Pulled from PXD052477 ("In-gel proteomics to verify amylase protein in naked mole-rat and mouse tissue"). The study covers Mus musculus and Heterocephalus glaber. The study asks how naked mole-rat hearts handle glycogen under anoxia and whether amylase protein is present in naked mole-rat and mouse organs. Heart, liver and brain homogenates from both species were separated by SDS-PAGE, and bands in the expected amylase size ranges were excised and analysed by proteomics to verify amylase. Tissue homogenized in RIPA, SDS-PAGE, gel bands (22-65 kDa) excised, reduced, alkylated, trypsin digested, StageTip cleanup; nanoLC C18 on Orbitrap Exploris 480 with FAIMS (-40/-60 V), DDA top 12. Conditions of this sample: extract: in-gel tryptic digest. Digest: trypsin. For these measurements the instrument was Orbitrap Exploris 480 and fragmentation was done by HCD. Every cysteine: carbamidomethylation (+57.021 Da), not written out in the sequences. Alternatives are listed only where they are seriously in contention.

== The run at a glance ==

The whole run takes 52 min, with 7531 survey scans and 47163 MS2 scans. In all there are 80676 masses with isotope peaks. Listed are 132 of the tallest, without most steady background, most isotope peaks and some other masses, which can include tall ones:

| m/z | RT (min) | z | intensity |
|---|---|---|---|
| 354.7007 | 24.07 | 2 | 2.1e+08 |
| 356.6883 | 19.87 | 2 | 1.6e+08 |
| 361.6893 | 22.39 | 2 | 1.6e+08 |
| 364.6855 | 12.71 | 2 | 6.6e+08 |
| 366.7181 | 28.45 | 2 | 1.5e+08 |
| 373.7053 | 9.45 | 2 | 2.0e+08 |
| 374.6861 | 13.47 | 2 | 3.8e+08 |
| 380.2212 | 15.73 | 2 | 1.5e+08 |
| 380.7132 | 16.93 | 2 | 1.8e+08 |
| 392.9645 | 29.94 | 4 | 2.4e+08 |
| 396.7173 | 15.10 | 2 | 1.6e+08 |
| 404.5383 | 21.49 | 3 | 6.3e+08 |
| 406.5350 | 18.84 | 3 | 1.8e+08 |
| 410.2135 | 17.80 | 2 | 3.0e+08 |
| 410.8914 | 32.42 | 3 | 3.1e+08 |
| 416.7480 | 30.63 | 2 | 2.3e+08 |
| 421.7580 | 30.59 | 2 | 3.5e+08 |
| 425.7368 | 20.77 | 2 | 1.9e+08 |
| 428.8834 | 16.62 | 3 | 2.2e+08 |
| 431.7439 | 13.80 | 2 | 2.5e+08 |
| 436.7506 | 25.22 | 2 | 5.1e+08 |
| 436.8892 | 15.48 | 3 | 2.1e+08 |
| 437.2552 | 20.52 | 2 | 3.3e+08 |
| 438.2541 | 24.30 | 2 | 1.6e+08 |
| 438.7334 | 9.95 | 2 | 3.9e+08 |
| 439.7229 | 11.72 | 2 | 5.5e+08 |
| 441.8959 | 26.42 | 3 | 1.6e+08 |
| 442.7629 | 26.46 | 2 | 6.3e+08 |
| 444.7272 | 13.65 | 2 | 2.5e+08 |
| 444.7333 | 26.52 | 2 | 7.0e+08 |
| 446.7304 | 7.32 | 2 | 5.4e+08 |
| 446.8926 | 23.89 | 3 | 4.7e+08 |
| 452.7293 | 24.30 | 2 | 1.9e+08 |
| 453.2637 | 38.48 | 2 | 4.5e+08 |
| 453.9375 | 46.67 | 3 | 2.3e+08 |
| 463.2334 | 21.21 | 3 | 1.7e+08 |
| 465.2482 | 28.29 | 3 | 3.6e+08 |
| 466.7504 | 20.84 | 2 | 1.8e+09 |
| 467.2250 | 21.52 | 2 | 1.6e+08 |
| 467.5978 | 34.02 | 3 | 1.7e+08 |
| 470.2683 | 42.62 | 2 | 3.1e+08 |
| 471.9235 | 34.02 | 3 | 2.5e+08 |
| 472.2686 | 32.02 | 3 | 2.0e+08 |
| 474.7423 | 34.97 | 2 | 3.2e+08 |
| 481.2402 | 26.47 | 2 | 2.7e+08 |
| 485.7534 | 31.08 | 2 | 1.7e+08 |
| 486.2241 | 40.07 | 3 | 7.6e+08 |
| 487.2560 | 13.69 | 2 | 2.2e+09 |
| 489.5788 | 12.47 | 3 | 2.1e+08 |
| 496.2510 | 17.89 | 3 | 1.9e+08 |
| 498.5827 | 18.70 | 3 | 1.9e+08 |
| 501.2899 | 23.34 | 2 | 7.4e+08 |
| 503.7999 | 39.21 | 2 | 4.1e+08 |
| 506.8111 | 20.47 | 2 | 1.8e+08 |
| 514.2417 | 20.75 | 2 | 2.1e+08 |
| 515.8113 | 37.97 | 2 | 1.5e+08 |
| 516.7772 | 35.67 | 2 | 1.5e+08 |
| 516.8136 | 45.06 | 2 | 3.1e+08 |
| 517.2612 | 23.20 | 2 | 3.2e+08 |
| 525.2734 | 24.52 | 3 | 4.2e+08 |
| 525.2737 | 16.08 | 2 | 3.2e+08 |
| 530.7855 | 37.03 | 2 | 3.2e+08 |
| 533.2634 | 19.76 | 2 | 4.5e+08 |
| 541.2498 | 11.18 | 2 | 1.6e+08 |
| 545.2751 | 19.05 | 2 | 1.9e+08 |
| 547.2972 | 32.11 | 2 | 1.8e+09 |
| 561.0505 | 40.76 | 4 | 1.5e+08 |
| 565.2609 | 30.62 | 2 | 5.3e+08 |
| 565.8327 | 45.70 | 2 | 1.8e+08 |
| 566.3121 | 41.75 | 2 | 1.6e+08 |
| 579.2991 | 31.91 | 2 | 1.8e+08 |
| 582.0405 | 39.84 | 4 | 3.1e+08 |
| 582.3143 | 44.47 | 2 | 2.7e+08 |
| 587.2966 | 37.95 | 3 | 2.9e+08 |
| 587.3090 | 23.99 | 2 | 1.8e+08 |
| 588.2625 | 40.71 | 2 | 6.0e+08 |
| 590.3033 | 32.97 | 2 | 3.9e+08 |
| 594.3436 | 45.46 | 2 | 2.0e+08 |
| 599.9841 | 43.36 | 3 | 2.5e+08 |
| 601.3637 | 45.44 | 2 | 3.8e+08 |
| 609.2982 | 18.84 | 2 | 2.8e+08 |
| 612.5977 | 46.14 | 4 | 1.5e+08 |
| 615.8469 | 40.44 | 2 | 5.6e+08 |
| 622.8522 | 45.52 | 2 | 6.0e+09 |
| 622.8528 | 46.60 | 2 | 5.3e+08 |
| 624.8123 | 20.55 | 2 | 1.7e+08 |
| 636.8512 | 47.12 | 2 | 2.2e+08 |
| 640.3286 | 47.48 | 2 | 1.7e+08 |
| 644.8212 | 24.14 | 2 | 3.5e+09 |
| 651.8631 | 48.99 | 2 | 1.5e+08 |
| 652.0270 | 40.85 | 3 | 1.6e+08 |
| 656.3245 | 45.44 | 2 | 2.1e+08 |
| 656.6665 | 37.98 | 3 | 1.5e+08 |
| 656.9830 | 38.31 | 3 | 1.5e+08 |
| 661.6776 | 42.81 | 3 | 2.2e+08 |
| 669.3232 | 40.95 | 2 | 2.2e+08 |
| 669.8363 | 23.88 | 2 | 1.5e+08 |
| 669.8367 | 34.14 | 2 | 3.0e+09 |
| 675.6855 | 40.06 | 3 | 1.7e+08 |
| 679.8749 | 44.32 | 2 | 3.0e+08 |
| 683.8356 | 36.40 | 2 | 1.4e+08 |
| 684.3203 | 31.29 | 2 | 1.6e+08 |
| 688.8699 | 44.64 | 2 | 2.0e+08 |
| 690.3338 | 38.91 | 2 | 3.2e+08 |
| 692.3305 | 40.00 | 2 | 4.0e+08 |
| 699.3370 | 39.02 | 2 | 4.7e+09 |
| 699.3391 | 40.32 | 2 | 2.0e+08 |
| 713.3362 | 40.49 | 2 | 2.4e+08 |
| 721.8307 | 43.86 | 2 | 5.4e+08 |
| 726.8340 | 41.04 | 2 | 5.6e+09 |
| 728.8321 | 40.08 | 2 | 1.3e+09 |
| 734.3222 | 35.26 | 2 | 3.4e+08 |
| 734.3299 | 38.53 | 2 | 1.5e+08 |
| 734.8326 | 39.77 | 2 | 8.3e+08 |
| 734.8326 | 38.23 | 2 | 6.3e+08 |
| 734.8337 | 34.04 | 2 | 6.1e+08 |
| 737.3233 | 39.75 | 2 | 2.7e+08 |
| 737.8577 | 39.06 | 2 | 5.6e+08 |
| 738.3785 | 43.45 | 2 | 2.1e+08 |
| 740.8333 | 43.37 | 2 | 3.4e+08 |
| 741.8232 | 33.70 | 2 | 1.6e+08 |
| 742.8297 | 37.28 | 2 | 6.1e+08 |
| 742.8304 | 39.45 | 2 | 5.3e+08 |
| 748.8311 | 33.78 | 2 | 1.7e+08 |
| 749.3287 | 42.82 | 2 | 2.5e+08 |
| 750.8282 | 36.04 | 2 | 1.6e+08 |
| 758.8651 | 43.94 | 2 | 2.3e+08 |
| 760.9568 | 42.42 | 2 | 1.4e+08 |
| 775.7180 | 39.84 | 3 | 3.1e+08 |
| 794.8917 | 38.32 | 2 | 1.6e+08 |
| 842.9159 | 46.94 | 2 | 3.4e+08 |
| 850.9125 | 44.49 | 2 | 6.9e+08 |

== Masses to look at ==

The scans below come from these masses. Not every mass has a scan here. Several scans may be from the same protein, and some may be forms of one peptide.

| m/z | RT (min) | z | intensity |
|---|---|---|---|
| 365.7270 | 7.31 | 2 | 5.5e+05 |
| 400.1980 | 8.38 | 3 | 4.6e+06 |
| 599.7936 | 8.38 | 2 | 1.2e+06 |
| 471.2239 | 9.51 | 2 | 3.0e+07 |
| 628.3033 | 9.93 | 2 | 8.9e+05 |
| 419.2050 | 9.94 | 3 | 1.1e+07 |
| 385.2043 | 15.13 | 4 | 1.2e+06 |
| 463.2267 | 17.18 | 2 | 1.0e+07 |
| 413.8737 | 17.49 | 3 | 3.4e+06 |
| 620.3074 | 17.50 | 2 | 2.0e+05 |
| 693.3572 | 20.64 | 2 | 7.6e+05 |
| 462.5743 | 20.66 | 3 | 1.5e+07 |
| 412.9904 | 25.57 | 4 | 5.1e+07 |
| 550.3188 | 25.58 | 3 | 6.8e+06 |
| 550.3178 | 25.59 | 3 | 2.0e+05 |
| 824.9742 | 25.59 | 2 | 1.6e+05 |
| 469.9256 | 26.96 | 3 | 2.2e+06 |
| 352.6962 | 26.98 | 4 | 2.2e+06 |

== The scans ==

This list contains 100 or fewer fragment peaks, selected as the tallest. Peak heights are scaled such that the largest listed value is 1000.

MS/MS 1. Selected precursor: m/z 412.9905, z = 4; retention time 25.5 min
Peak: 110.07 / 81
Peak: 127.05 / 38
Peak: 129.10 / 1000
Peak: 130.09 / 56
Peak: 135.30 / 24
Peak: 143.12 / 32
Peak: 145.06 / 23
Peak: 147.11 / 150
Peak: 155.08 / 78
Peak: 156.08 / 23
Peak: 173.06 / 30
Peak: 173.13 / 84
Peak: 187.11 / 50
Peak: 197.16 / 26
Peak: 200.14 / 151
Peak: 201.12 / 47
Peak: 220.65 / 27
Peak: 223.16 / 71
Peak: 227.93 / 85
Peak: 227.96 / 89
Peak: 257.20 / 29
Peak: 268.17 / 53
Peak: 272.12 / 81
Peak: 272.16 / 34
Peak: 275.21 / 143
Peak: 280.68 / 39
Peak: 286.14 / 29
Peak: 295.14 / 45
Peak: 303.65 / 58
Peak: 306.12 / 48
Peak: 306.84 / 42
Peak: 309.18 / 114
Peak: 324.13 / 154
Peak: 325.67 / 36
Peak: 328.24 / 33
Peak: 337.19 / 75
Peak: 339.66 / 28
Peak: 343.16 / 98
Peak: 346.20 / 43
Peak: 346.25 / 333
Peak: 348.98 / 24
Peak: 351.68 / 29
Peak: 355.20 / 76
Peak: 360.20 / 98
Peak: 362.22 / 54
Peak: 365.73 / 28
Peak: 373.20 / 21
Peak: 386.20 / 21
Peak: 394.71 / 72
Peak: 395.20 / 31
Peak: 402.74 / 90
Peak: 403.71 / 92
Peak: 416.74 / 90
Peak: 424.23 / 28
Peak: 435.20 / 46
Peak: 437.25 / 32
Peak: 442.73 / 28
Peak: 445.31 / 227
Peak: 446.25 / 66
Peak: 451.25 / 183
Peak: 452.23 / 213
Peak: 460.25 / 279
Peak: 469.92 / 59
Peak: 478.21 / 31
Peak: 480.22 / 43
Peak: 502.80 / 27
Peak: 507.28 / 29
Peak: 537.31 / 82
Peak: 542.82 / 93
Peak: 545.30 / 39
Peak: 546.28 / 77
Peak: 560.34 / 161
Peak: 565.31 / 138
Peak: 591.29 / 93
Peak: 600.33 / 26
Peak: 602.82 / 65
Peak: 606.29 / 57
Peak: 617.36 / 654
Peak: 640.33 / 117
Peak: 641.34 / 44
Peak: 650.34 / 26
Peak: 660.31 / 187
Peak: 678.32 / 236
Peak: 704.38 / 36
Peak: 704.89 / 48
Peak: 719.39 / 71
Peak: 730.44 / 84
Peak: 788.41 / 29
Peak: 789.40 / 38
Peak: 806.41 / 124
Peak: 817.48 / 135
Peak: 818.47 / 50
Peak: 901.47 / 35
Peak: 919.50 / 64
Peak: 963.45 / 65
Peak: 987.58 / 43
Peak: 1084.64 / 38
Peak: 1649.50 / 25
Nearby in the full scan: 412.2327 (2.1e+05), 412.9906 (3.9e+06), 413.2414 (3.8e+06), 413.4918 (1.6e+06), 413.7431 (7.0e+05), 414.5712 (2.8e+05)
What each peak is:
* 147.11 = y1
* 275.21 = y2
* 346.25 = y3
* 445.31 = y4
* 223.16 = y4++
* 560.34 = y5
* 280.68 = y5++
* 617.36 = y6
* 309.18 = y6++
* 730.44 = y7
* 365.73 = y7++
* 817.48 = y8
* 987.58 = y10
* 1084.64 = y11
* 542.82 = y11++
* 362.22 = y11+++
* 704.38 = y14++
* 469.92 = y14+++
* 565.31 = b5
* 719.39 = b7
* 360.20 = b7++
* 416.74 = b8++
* 919.50 = b9
* 460.25 = b9++
* 545.30 = b11++
* 602.82 = b12++
* 129.10 = y1-H2O
* 130.09 = y1-NH3
* 257.20 = y2-H2O
* 328.24 = y3-H2O
* 272.16 = y5-NH3++
* 600.33 = y6-NH3
* 351.68 = b7-NH3++
* 451.25 = b9-H2O++
* 537.31 = a5
* 145.06 = internal GD-CO
* 155.08 = internal PG
* 173.06 = internal GD
* 173.13 = internal LS-CO
* 200.14 = internal AK
* 201.12 = internal LS
* 268.17 = internal PGL
* 272.12 = internal GDV
* 286.14 = internal IGD
* 306.12 = internal GEH-H2O
* 324.13 = internal GEH
* 343.16 = internal GDVA
* 355.20 = internal PGLS
* 452.23 = internal KGEH
* 110.07 = H immonium
Peptide: IKGEHPGLSIGDVAKK
Est. probability: 99%
Source protein: High mobility group protein B1 (Hmgb1, P63158, Mus musculus)

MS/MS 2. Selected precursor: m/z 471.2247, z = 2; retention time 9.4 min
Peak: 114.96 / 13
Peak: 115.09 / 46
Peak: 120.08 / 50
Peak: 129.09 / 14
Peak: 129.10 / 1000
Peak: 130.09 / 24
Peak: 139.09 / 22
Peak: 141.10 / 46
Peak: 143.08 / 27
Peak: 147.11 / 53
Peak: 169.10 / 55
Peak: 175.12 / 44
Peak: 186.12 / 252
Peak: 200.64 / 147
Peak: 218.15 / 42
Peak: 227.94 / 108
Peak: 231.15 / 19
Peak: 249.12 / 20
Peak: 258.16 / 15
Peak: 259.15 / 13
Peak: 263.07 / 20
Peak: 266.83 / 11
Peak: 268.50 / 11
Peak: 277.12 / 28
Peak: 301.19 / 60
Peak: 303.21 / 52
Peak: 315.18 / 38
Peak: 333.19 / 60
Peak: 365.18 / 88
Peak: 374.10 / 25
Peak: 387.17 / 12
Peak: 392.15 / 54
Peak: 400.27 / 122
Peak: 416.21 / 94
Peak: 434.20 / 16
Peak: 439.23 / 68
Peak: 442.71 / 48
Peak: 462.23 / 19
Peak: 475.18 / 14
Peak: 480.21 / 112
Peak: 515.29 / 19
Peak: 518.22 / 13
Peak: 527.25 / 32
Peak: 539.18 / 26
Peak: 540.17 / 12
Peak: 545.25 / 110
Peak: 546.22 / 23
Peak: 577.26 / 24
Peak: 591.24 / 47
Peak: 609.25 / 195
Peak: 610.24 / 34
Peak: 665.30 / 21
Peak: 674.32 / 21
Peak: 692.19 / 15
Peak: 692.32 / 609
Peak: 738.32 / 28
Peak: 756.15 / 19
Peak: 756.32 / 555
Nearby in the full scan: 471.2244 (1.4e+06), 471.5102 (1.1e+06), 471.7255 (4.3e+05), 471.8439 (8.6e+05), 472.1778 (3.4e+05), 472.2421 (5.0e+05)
What each peak is:
* 147.11 = y1
* 218.15 = y2
* 365.18 = y3
* 480.21 = y4
* 609.25 = y5
* 756.32 = y6
* 442.71 = y7++
* 186.12 = b2
* 333.19 = b3
* 577.26 = b5
* 129.10 = y1-H2O
* 130.09 = y1-NH3
* 301.19 = y3-CH4SO
* 416.21 = y4-CH4SO
* 545.25 = y5-CH4SO
* 591.24 = y5-H2O
* 692.32 = y6-CH4SO
* 738.32 = y6-H2O
* 434.20 = y7-NH3++
* 169.10 = b2-NH3
* 315.18 = b3-H2O
* 439.23 = precursor-CH4SO++
* 539.18 = internal FEDM(ox)
* 120.08 = F immonium
Peptide: GKFEDM(ox)AK
Est. probability: 99%
Source protein: High mobility group protein B1 (Hmgb1, P63158, Mus musculus)

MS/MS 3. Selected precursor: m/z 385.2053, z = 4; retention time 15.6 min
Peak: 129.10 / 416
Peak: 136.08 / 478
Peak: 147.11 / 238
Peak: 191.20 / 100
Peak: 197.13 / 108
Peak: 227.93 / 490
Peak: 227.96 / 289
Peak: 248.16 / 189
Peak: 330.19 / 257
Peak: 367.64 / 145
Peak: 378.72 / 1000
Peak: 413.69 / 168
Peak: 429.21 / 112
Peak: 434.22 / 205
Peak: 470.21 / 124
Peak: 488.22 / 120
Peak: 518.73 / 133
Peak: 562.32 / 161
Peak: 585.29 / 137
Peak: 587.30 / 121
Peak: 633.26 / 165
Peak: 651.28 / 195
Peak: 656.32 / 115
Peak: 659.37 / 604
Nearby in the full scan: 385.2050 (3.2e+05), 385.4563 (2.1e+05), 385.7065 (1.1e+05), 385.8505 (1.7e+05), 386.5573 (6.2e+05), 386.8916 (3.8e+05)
What each peak is:
* 147.11 = y1
* 248.16 = y2
* 434.22 = y4
* 562.32 = y5
* 659.37 = y6
* 330.19 = y6++
* 378.72 = y7++
* 129.10 = y1-H2O
* 488.22 = b4-H2O
* 651.28 = b5-H2O
* 136.08 = Y immonium
Peptide: EM(ox)KTYIPPKGETK
Est. probability: 99%
Source protein: High mobility group protein B1 (Hmgb1, P63158, Mus musculus)

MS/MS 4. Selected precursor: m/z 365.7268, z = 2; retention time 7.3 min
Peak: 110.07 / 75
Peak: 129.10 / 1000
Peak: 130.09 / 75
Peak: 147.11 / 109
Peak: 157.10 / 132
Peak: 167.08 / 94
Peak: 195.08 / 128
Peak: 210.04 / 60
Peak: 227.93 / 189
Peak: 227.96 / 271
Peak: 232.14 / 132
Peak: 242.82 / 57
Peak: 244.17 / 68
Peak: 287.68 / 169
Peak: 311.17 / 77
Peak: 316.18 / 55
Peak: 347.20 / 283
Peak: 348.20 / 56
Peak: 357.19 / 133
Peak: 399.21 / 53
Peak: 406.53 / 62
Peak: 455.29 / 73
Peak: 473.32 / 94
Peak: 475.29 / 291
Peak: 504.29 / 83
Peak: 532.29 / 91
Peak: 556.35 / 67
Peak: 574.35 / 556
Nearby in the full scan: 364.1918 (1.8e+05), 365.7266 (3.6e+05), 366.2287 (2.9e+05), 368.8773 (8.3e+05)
What each peak is:
* 147.11 = y1
* 347.20 = y3
* 475.29 = y4
* 574.35 = y5
* 287.68 = y5++
* 157.10 = b2
* 455.29 = b5
* 130.09 = y1-NH3
* 556.35 = y5-H2O
* 129.10 = a2
Peptide: GVVKAEK
Est. probability: 98%
Source protein: High mobility group protein B1 (Hmgb1, P63158, Mus musculus)

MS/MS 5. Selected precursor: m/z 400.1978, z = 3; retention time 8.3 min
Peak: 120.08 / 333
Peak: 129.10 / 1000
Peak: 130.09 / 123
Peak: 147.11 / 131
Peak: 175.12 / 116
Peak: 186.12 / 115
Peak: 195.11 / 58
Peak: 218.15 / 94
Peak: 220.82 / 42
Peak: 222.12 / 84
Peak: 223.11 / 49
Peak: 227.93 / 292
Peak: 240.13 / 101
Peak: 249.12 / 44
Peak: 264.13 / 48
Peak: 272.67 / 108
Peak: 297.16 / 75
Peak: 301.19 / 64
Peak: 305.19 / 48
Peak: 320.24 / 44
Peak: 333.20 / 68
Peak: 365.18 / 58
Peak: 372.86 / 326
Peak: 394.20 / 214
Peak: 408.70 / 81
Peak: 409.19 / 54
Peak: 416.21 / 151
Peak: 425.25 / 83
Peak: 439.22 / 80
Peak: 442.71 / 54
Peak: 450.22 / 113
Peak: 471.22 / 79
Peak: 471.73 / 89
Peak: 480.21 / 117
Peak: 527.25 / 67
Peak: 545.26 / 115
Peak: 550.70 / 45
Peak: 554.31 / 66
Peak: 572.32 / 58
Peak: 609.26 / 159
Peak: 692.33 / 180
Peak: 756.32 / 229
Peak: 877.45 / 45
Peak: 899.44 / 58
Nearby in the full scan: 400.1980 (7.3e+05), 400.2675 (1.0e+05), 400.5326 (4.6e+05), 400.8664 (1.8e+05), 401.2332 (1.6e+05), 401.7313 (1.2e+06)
Relative to scan 2, the neutral mass is about 257.14 Da heavier. Shared peaks include scan 2's y1, y2, y3, y4, y5, y6 and y7++.
What each peak is:
* 147.11 = y1
* 218.15 = y2
* 365.18 = y3
* 480.21 = y4
* 609.26 = y5
* 756.32 = y6
* 442.71 = y7++
* 471.22 = y8++
* 129.10 = y1-H2O
* 130.09 = y1-NH3
* 301.19 = y3-CH4SO
* 416.21 = y4-CH4SO
* 545.26 = y5-CH4SO
* 692.33 = y6-CH4SO
* 439.22 = y8-CH4SO++
* 240.13 = b2-H2O
* 297.16 = b3-H2O
* 425.25 = b4-H2O
* 572.32 = b5-H2O
* 408.70 = b7-H2O++
* 409.19 = b7-NH3++
* 394.20 = precursor-H2O+++
* 120.08 = F immonium
Peptide: EKGKFEDM(ox)AK
Est. probability: 99%
Source protein: High mobility group protein B1 (Hmgb1, P63158, Mus musculus)

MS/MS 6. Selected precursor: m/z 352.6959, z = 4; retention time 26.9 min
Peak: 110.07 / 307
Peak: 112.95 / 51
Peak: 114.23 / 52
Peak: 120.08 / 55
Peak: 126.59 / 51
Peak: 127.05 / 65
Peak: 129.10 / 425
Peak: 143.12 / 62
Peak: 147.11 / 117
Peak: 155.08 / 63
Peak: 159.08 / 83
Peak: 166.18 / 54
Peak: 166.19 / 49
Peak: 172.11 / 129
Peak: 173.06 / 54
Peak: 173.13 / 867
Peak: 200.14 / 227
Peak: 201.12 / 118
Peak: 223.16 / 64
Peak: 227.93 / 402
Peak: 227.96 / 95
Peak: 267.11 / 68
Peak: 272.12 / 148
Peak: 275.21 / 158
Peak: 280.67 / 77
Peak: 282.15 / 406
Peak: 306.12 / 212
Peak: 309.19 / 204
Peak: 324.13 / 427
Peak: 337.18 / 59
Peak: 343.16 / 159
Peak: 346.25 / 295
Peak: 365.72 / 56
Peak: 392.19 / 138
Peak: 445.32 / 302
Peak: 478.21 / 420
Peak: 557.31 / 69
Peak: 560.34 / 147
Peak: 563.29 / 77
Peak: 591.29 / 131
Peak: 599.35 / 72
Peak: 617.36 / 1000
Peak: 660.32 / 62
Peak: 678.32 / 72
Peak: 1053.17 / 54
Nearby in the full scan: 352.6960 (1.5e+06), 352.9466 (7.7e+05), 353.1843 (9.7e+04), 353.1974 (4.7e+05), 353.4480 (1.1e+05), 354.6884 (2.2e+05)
Relative to scan 1, the neutral mass is about 241.18 Da lighter. The peaks in common include that scan's y3, y4, y4++, y5, y5++, y6, y6++ and y7++. Moved by the same mass: that scan's b5 to 324.13 (b3 here), b7 to 478.21 (b5 here), b9 to 678.32 (b7 here).
What each peak is:
* 147.11 = y1
* 275.21 = y2
* 346.25 = y3
* 445.32 = y4
* 223.16 = y4++
* 560.34 = y5
* 280.67 = y5++
* 617.36 = y6
* 309.19 = y6++
* 365.72 = y7++
* 324.13 = b3
* 478.21 = b5
* 591.29 = b6
* 678.32 = b7
* 129.10 = y1-H2O
* 599.35 = y6-H2O
* 306.12 = b3-H2O
* 660.32 = b7-H2O
* 159.08 = a2
* 563.29 = a6
* 155.08 = internal PG
* 173.06 = internal GD
* 173.13 = internal LS-CO
* 200.14 = internal AK
* 201.12 = internal LS
* 267.11 = internal EH
* 272.12 = internal GDV
* 343.16 = internal GDVA
* 110.07 = H immonium
Peptide: GEHPGLSIGDVAKK
Est. probability: 99%
Source protein: High mobility group protein B1 (Hmgb1, P63158, Mus musculus)

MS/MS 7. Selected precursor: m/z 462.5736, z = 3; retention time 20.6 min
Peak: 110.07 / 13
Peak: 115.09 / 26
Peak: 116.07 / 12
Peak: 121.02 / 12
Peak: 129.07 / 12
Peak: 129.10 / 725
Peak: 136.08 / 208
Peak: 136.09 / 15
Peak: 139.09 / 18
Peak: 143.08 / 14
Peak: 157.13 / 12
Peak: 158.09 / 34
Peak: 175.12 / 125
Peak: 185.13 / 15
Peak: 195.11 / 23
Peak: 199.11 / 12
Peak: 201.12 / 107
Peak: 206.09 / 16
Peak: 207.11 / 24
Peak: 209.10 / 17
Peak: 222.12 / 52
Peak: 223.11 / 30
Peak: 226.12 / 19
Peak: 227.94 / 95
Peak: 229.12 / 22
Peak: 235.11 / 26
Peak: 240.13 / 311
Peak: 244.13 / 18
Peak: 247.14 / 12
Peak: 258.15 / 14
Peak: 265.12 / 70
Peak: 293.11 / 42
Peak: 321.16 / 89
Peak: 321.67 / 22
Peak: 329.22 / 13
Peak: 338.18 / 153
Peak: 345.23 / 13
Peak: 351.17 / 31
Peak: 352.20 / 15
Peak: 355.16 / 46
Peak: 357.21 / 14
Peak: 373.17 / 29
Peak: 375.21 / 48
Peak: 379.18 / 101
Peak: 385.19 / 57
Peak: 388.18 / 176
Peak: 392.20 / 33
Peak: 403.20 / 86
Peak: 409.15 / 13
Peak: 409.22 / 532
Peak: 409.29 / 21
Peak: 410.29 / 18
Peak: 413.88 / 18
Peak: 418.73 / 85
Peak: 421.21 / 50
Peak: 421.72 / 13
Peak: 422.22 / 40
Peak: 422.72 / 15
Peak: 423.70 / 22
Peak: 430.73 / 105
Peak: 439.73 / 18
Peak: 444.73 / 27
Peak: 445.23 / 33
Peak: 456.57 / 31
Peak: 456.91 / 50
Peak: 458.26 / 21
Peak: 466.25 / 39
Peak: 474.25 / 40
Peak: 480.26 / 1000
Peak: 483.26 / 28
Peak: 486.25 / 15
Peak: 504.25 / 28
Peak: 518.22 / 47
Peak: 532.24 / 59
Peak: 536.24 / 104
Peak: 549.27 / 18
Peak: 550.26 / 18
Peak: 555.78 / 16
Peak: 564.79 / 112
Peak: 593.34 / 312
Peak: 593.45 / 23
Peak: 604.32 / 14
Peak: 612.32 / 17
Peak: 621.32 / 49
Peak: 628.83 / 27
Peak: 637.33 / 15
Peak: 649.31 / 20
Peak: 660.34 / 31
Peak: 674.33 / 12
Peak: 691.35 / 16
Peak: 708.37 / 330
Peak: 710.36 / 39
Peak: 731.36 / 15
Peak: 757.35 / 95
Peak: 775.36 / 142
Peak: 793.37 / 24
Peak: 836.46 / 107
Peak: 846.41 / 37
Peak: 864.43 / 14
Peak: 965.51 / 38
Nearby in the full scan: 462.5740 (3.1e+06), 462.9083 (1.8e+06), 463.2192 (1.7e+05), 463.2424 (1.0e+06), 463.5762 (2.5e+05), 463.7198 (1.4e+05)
What each peak is:
* 175.12 = y1
* 338.18 = y2
* 409.22 = y3
* 480.26 = y4
* 593.34 = y5
* 708.37 = y6
* 836.46 = y7
* 418.73 = y7++
* 965.51 = y8
* 483.26 = y8++
* 564.79 = y9++
* 628.83 = y10++
* 258.15 = b2
* 421.21 = b3
* 793.37 = b6
* 158.09 = y1-NH3
* 321.16 = y2-NH3
* 392.20 = y3-NH3
* 474.25 = y8-H2O++
* 555.78 = y9-H2O++
* 240.13 = b2-H2O
* 403.20 = b3-H2O
* 532.24 = b4-H2O
* 660.34 = b5-H2O
* 775.36 = b6-H2O
* 388.18 = b6-H2O++
* 444.73 = b7-H2O++
* 456.57 = precursor-H2O+++
* 115.09 = internal AA-CO
* 143.08 = internal AA
* 157.13 = internal IA-CO
* 185.13 = internal IA
* 201.12 = internal DI-CO
* 207.11 = internal AY-CO
* 229.12 = internal DI
* 235.11 = internal AY
* 244.13 = internal KD
* 265.12 = internal YE-CO
* 293.11 = internal YE
* 355.16 = internal EKD-H2O
* 357.21 = internal KDI
* 373.17 = internal EKD
* 536.24 = internal YEKD
* 136.08 = Y immonium
* 456.91 = precursor-H2O+++ iso1
Peptide: EKYEKDIAAYR
Est. probability: 99%
Source protein: High mobility group protein B1 (Hmgb1, P63158, Mus musculus) (or a close relative)

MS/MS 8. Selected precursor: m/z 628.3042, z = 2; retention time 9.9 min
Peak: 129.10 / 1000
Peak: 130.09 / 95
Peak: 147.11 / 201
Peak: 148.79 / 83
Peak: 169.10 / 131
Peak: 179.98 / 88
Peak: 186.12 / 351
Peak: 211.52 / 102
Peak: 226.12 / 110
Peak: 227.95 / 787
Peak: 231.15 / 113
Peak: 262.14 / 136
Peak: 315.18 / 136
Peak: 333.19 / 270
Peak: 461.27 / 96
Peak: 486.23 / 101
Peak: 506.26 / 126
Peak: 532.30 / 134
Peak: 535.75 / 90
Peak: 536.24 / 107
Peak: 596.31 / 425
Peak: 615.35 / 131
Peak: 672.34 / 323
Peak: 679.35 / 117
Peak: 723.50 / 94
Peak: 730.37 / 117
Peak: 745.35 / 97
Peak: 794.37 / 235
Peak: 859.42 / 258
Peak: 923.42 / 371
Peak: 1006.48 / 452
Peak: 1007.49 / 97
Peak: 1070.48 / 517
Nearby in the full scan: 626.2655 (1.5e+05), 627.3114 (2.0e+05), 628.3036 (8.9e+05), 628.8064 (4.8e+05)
Compared with scan 2, this peptide measures about 314.16 Da heavier. Recurring here: that scan's b2, b3 and y1. Shifted by that mass: scan 2's y2 to 532.30 (y5 here), y3 to 679.35 (y6 here), y4 to 794.37 (y7 here), y6 to 1070.48 (y9 here).
What each peak is:
* 147.11 = y1
* 262.14 = y2
* 461.27 = y4
* 532.30 = y5
* 679.35 = y6
* 794.37 = y7
* 1070.48 = y9
* 535.75 = y9++
* 186.12 = b2
* 333.19 = b3
* 923.42 = b8
* 129.10 = y1-H2O
* 130.09 = y1-NH3
* 730.37 = y7-CH4SO
* 859.42 = y8-CH4SO
* 1006.48 = y9-CH4SO
* 169.10 = b2-NH3
* 315.18 = b3-H2O
* 596.31 = precursor-CH4SO++
Peptide: GKFEDM(ox)AKADK
Est. probability: 99%
Source protein: High mobility group protein B1 (Hmgb1, P63158, Mus musculus)

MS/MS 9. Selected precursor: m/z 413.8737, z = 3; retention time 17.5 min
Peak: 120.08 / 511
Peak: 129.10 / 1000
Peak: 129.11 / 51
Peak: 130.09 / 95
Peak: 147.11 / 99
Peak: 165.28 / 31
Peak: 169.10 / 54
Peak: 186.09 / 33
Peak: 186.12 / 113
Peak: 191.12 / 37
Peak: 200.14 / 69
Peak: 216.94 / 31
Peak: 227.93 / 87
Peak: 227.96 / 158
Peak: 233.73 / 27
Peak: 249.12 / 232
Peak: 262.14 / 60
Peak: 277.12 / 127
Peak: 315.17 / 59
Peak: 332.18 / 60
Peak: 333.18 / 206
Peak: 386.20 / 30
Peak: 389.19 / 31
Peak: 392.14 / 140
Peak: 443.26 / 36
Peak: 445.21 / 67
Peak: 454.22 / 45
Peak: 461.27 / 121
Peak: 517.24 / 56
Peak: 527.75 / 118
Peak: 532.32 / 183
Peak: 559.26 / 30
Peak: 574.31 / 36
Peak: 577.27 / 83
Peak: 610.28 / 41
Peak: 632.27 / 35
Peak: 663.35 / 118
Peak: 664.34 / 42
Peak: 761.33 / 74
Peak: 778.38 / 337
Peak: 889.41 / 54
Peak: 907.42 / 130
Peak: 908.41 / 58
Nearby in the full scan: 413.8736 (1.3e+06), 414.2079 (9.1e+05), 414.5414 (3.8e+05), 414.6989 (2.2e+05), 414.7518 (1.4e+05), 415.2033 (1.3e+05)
Compared with scan 8, this peptide measures about 15.99 Da lighter. The peaks in common include scan 8's b2, y1, y2, y4 and y5. Moved by the same mass, divided by the ion's charge: scan 8's b8 to 907.42, y6 to 663.35, y7 to 778.38, y9++ to 527.75.
What each peak is:
* 147.11 = y1
* 262.14 = y2
* 333.18 = y3
* 461.27 = y4
* 532.32 = y5
* 663.35 = y6
* 332.18 = y6++
* 778.38 = y7
* 527.75 = y9++
* 186.12 = b2
* 577.27 = b5
* 907.42 = b8
* 454.22 = b8++
* 129.10 = y1-H2O
* 130.09 = y1-NH3
* 443.26 = y4-H2O
* 169.10 = b2-NH3
* 445.21 = b4-NH3
* 559.26 = b5-H2O
* 761.33 = b7-H2O
* 889.41 = b8-H2O
* 200.14 = internal AK
* 249.12 = internal FE-CO
* 277.12 = internal FE
* 386.20 = internal AKAD
* 392.14 = internal FED
* 120.08 = F immonium
Peptide: GKFEDMAKADK
Est. probability: 99%
Source protein: High mobility group protein B1 (Hmgb1, P63158, Mus musculus)

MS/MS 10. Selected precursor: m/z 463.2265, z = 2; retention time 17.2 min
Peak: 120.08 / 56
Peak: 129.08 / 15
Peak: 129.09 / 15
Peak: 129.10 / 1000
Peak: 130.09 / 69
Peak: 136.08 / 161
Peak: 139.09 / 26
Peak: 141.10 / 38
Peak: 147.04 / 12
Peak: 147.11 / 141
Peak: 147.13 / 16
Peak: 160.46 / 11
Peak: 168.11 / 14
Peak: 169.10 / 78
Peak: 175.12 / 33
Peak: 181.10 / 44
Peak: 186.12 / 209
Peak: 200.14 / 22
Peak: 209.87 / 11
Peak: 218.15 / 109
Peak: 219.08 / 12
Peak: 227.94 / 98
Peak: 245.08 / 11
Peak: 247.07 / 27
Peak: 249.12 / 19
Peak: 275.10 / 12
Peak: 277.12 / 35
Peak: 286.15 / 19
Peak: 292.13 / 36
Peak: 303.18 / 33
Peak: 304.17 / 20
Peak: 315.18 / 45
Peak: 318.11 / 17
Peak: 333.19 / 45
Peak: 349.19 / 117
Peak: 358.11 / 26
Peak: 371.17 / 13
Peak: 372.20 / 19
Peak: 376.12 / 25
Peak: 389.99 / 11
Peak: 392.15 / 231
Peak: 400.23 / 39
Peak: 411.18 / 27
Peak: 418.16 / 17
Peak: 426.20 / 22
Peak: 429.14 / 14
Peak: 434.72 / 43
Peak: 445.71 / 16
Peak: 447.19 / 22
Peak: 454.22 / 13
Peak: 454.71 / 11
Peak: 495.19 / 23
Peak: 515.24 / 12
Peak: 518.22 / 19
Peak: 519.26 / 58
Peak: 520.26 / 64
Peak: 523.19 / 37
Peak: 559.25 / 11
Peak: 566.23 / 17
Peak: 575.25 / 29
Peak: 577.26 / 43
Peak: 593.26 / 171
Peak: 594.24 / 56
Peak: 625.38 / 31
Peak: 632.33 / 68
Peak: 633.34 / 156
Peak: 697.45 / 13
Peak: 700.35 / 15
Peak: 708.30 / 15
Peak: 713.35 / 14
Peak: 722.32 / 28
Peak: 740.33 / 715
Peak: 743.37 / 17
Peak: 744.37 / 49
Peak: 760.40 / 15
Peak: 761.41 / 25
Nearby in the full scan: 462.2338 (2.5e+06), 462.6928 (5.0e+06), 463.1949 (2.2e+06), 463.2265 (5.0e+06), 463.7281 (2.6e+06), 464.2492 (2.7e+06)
Against scan 2, the neutral mass is about 16.00 Da lighter. Recurring here: that scan's b2, b3, b5, y1 and y2. Moved by the same mass, divided by the ion's charge: scan 2's y3 to 349.19, y5 to 593.26, y6 to 740.33, y7++ to 434.72.
What each peak is:
* 147.11 = y1
* 218.15 = y2
* 349.19 = y3
* 593.26 = y5
* 740.33 = y6
* 434.72 = y7++
* 186.12 = b2
* 333.19 = b3
* 577.26 = b5
* 708.30 = b6
* 129.10 = y1-H2O
* 130.09 = y1-NH3
* 200.14 = y2-H2O
* 575.25 = y5-H2O
* 722.32 = y6-H2O
* 426.20 = y7-NH3++
* 168.11 = b2-H2O
* 169.10 = b2-NH3
* 315.18 = b3-H2O
* 559.25 = b5-H2O
* 454.22 = precursor-H2O++
* 454.71 = precursor-NH3++
* 219.08 = internal DM-CO
* 247.07 = internal DM
* 249.12 = internal FE-CO
* 277.12 = internal FE
* 318.11 = internal DMA
* 358.11 = internal EDM-H2O
* 376.12 = internal EDM
* 392.15 = internal FED
* 523.19 = internal FEDM
* 120.08 = F immonium
Peptide: GKFEDMAK
Est. probability: 99%
Source protein: High mobility group protein B1 (Hmgb1, P63158, Mus musculus)

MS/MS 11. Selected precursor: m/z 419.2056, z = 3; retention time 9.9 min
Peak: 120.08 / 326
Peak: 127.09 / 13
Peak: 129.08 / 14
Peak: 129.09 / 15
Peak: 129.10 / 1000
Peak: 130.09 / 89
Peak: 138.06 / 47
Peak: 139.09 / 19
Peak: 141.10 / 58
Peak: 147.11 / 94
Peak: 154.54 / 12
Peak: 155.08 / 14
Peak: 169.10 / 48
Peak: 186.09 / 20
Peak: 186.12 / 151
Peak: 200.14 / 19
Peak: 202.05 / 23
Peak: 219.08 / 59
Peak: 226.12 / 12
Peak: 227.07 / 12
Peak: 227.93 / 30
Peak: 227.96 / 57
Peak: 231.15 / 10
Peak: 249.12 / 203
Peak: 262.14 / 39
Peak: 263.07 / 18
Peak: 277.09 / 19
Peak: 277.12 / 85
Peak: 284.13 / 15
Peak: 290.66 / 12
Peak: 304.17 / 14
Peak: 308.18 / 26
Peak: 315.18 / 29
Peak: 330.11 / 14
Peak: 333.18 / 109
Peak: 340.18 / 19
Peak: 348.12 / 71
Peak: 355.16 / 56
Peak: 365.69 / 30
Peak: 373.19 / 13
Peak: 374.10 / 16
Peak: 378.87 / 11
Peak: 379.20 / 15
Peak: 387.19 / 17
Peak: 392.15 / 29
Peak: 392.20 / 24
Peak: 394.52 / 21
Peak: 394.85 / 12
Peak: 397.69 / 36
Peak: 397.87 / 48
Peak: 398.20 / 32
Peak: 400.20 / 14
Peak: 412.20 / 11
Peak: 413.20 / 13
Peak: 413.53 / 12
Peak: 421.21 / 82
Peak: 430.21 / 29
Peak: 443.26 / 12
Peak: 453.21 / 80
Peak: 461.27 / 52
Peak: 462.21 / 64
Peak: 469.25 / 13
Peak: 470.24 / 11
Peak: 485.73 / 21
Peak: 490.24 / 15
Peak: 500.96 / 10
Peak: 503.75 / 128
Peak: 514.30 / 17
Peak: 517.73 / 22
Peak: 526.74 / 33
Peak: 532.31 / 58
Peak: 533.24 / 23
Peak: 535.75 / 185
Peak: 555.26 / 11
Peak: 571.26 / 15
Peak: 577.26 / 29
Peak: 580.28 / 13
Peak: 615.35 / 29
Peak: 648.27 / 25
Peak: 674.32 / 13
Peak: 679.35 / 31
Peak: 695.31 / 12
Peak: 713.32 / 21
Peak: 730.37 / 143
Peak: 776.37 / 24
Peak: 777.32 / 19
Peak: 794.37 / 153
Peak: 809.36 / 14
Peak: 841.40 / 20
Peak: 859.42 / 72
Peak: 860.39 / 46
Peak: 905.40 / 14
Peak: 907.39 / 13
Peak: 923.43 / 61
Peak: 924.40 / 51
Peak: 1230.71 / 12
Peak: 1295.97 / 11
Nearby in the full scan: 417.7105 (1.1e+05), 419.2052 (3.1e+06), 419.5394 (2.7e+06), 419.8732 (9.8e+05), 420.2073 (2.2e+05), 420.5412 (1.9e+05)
The same neutral mass as scan 8, in a different charge state and at about the same time. The peaks in common include that scan's b8, y1, y2, y4, y5, y6, y7 and y9++.
What each peak is:
* 147.11 = y1
* 262.14 = y2
* 333.18 = y3
* 461.27 = y4
* 532.31 = y5
* 679.35 = y6
* 340.18 = y6++
* 794.37 = y7
* 397.69 = y7++
* 462.21 = y8++
* 535.75 = y9++
* 400.20 = y10+++
* 186.12 = b2
* 577.26 = b5
* 923.43 = b8
* 555.26 = b10++
* 129.10 = y1-H2O
* 130.09 = y1-NH3
* 443.26 = y4-H2O
* 514.30 = y5-H2O
* 615.35 = y6-CH4SO
* 308.18 = y6-CH4SO++
* 730.37 = y7-CH4SO
* 776.37 = y7-H2O
* 365.69 = y7-CH4SO++
* 859.42 = y8-CH4SO
* 430.21 = y8-CH4SO++
* 503.75 = y9-CH4SO++
* 526.74 = y9-H2O++
* 169.10 = b2-NH3
* 315.18 = b3-H2O
* 777.32 = b7-H2O
* 905.40 = b8-H2O
* 453.21 = b8-H2O++
* 397.87 = precursor-CH4SO+++
* 413.20 = precursor-H2O+++
* 413.53 = precursor-NH3+++
* 392.15 = internal FED
* 120.08 = F immonium
Peptide: GKFEDM(ox)AKADK
Est. probability: 99%
Source protein: High mobility group protein B1 (Hmgb1, P63158, Mus musculus)

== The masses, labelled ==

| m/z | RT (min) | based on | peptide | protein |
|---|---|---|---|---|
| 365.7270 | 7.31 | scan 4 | GVVKAEK | Hmgb1 |
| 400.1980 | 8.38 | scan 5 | EKGKFEDM(ox)AK | Hmgb1 |
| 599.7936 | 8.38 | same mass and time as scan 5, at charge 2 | EKGKFEDM(ox)AK | Hmgb1 |
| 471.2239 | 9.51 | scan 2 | GKFEDM(ox)AK | Hmgb1 |
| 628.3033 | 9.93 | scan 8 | GKFEDM(ox)AKADK | Hmgb1 |
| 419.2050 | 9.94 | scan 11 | GKFEDM(ox)AKADK | Hmgb1 |
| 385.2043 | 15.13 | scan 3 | EM(ox)KTYIPPKGETK | Hmgb1 |
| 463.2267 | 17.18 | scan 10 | GKFEDMAK | Hmgb1 |
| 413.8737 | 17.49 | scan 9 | GKFEDMAKADK | Hmgb1 |
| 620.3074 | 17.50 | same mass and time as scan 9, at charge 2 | GKFEDMAKADK | Hmgb1 |
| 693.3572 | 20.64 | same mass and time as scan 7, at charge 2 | EKYEKDIAAYR | Hmgb1 (or a close relative) |
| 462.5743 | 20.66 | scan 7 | EKYEKDIAAYR | Hmgb1 (or a close relative) |
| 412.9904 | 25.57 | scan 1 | IKGEHPGLSIGDVAKK | Hmgb1 |
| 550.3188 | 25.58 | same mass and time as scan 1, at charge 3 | IKGEHPGLSIGDVAKK | Hmgb1 |
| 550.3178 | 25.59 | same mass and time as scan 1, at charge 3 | IKGEHPGLSIGDVAKK | Hmgb1 |
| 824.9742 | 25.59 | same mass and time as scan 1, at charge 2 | IKGEHPGLSIGDVAKK | Hmgb1 |
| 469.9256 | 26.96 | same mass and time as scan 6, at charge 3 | GEHPGLSIGDVAKK | Hmgb1 |
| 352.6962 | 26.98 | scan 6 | GEHPGLSIGDVAKK | Hmgb1 |

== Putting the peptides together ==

- Scans 1, 2, 3, 4, 5, 6, 7, 8, 9, 10 and 11: 8 peptides of High mobility group protein B1 (Hmgb1, P63158, Mus musculus). These scans cover residues 56-68, 74-86, 113-128, 153-163 and 174-180 of its 215 residues. 1 of the peptides could also come from a close relative.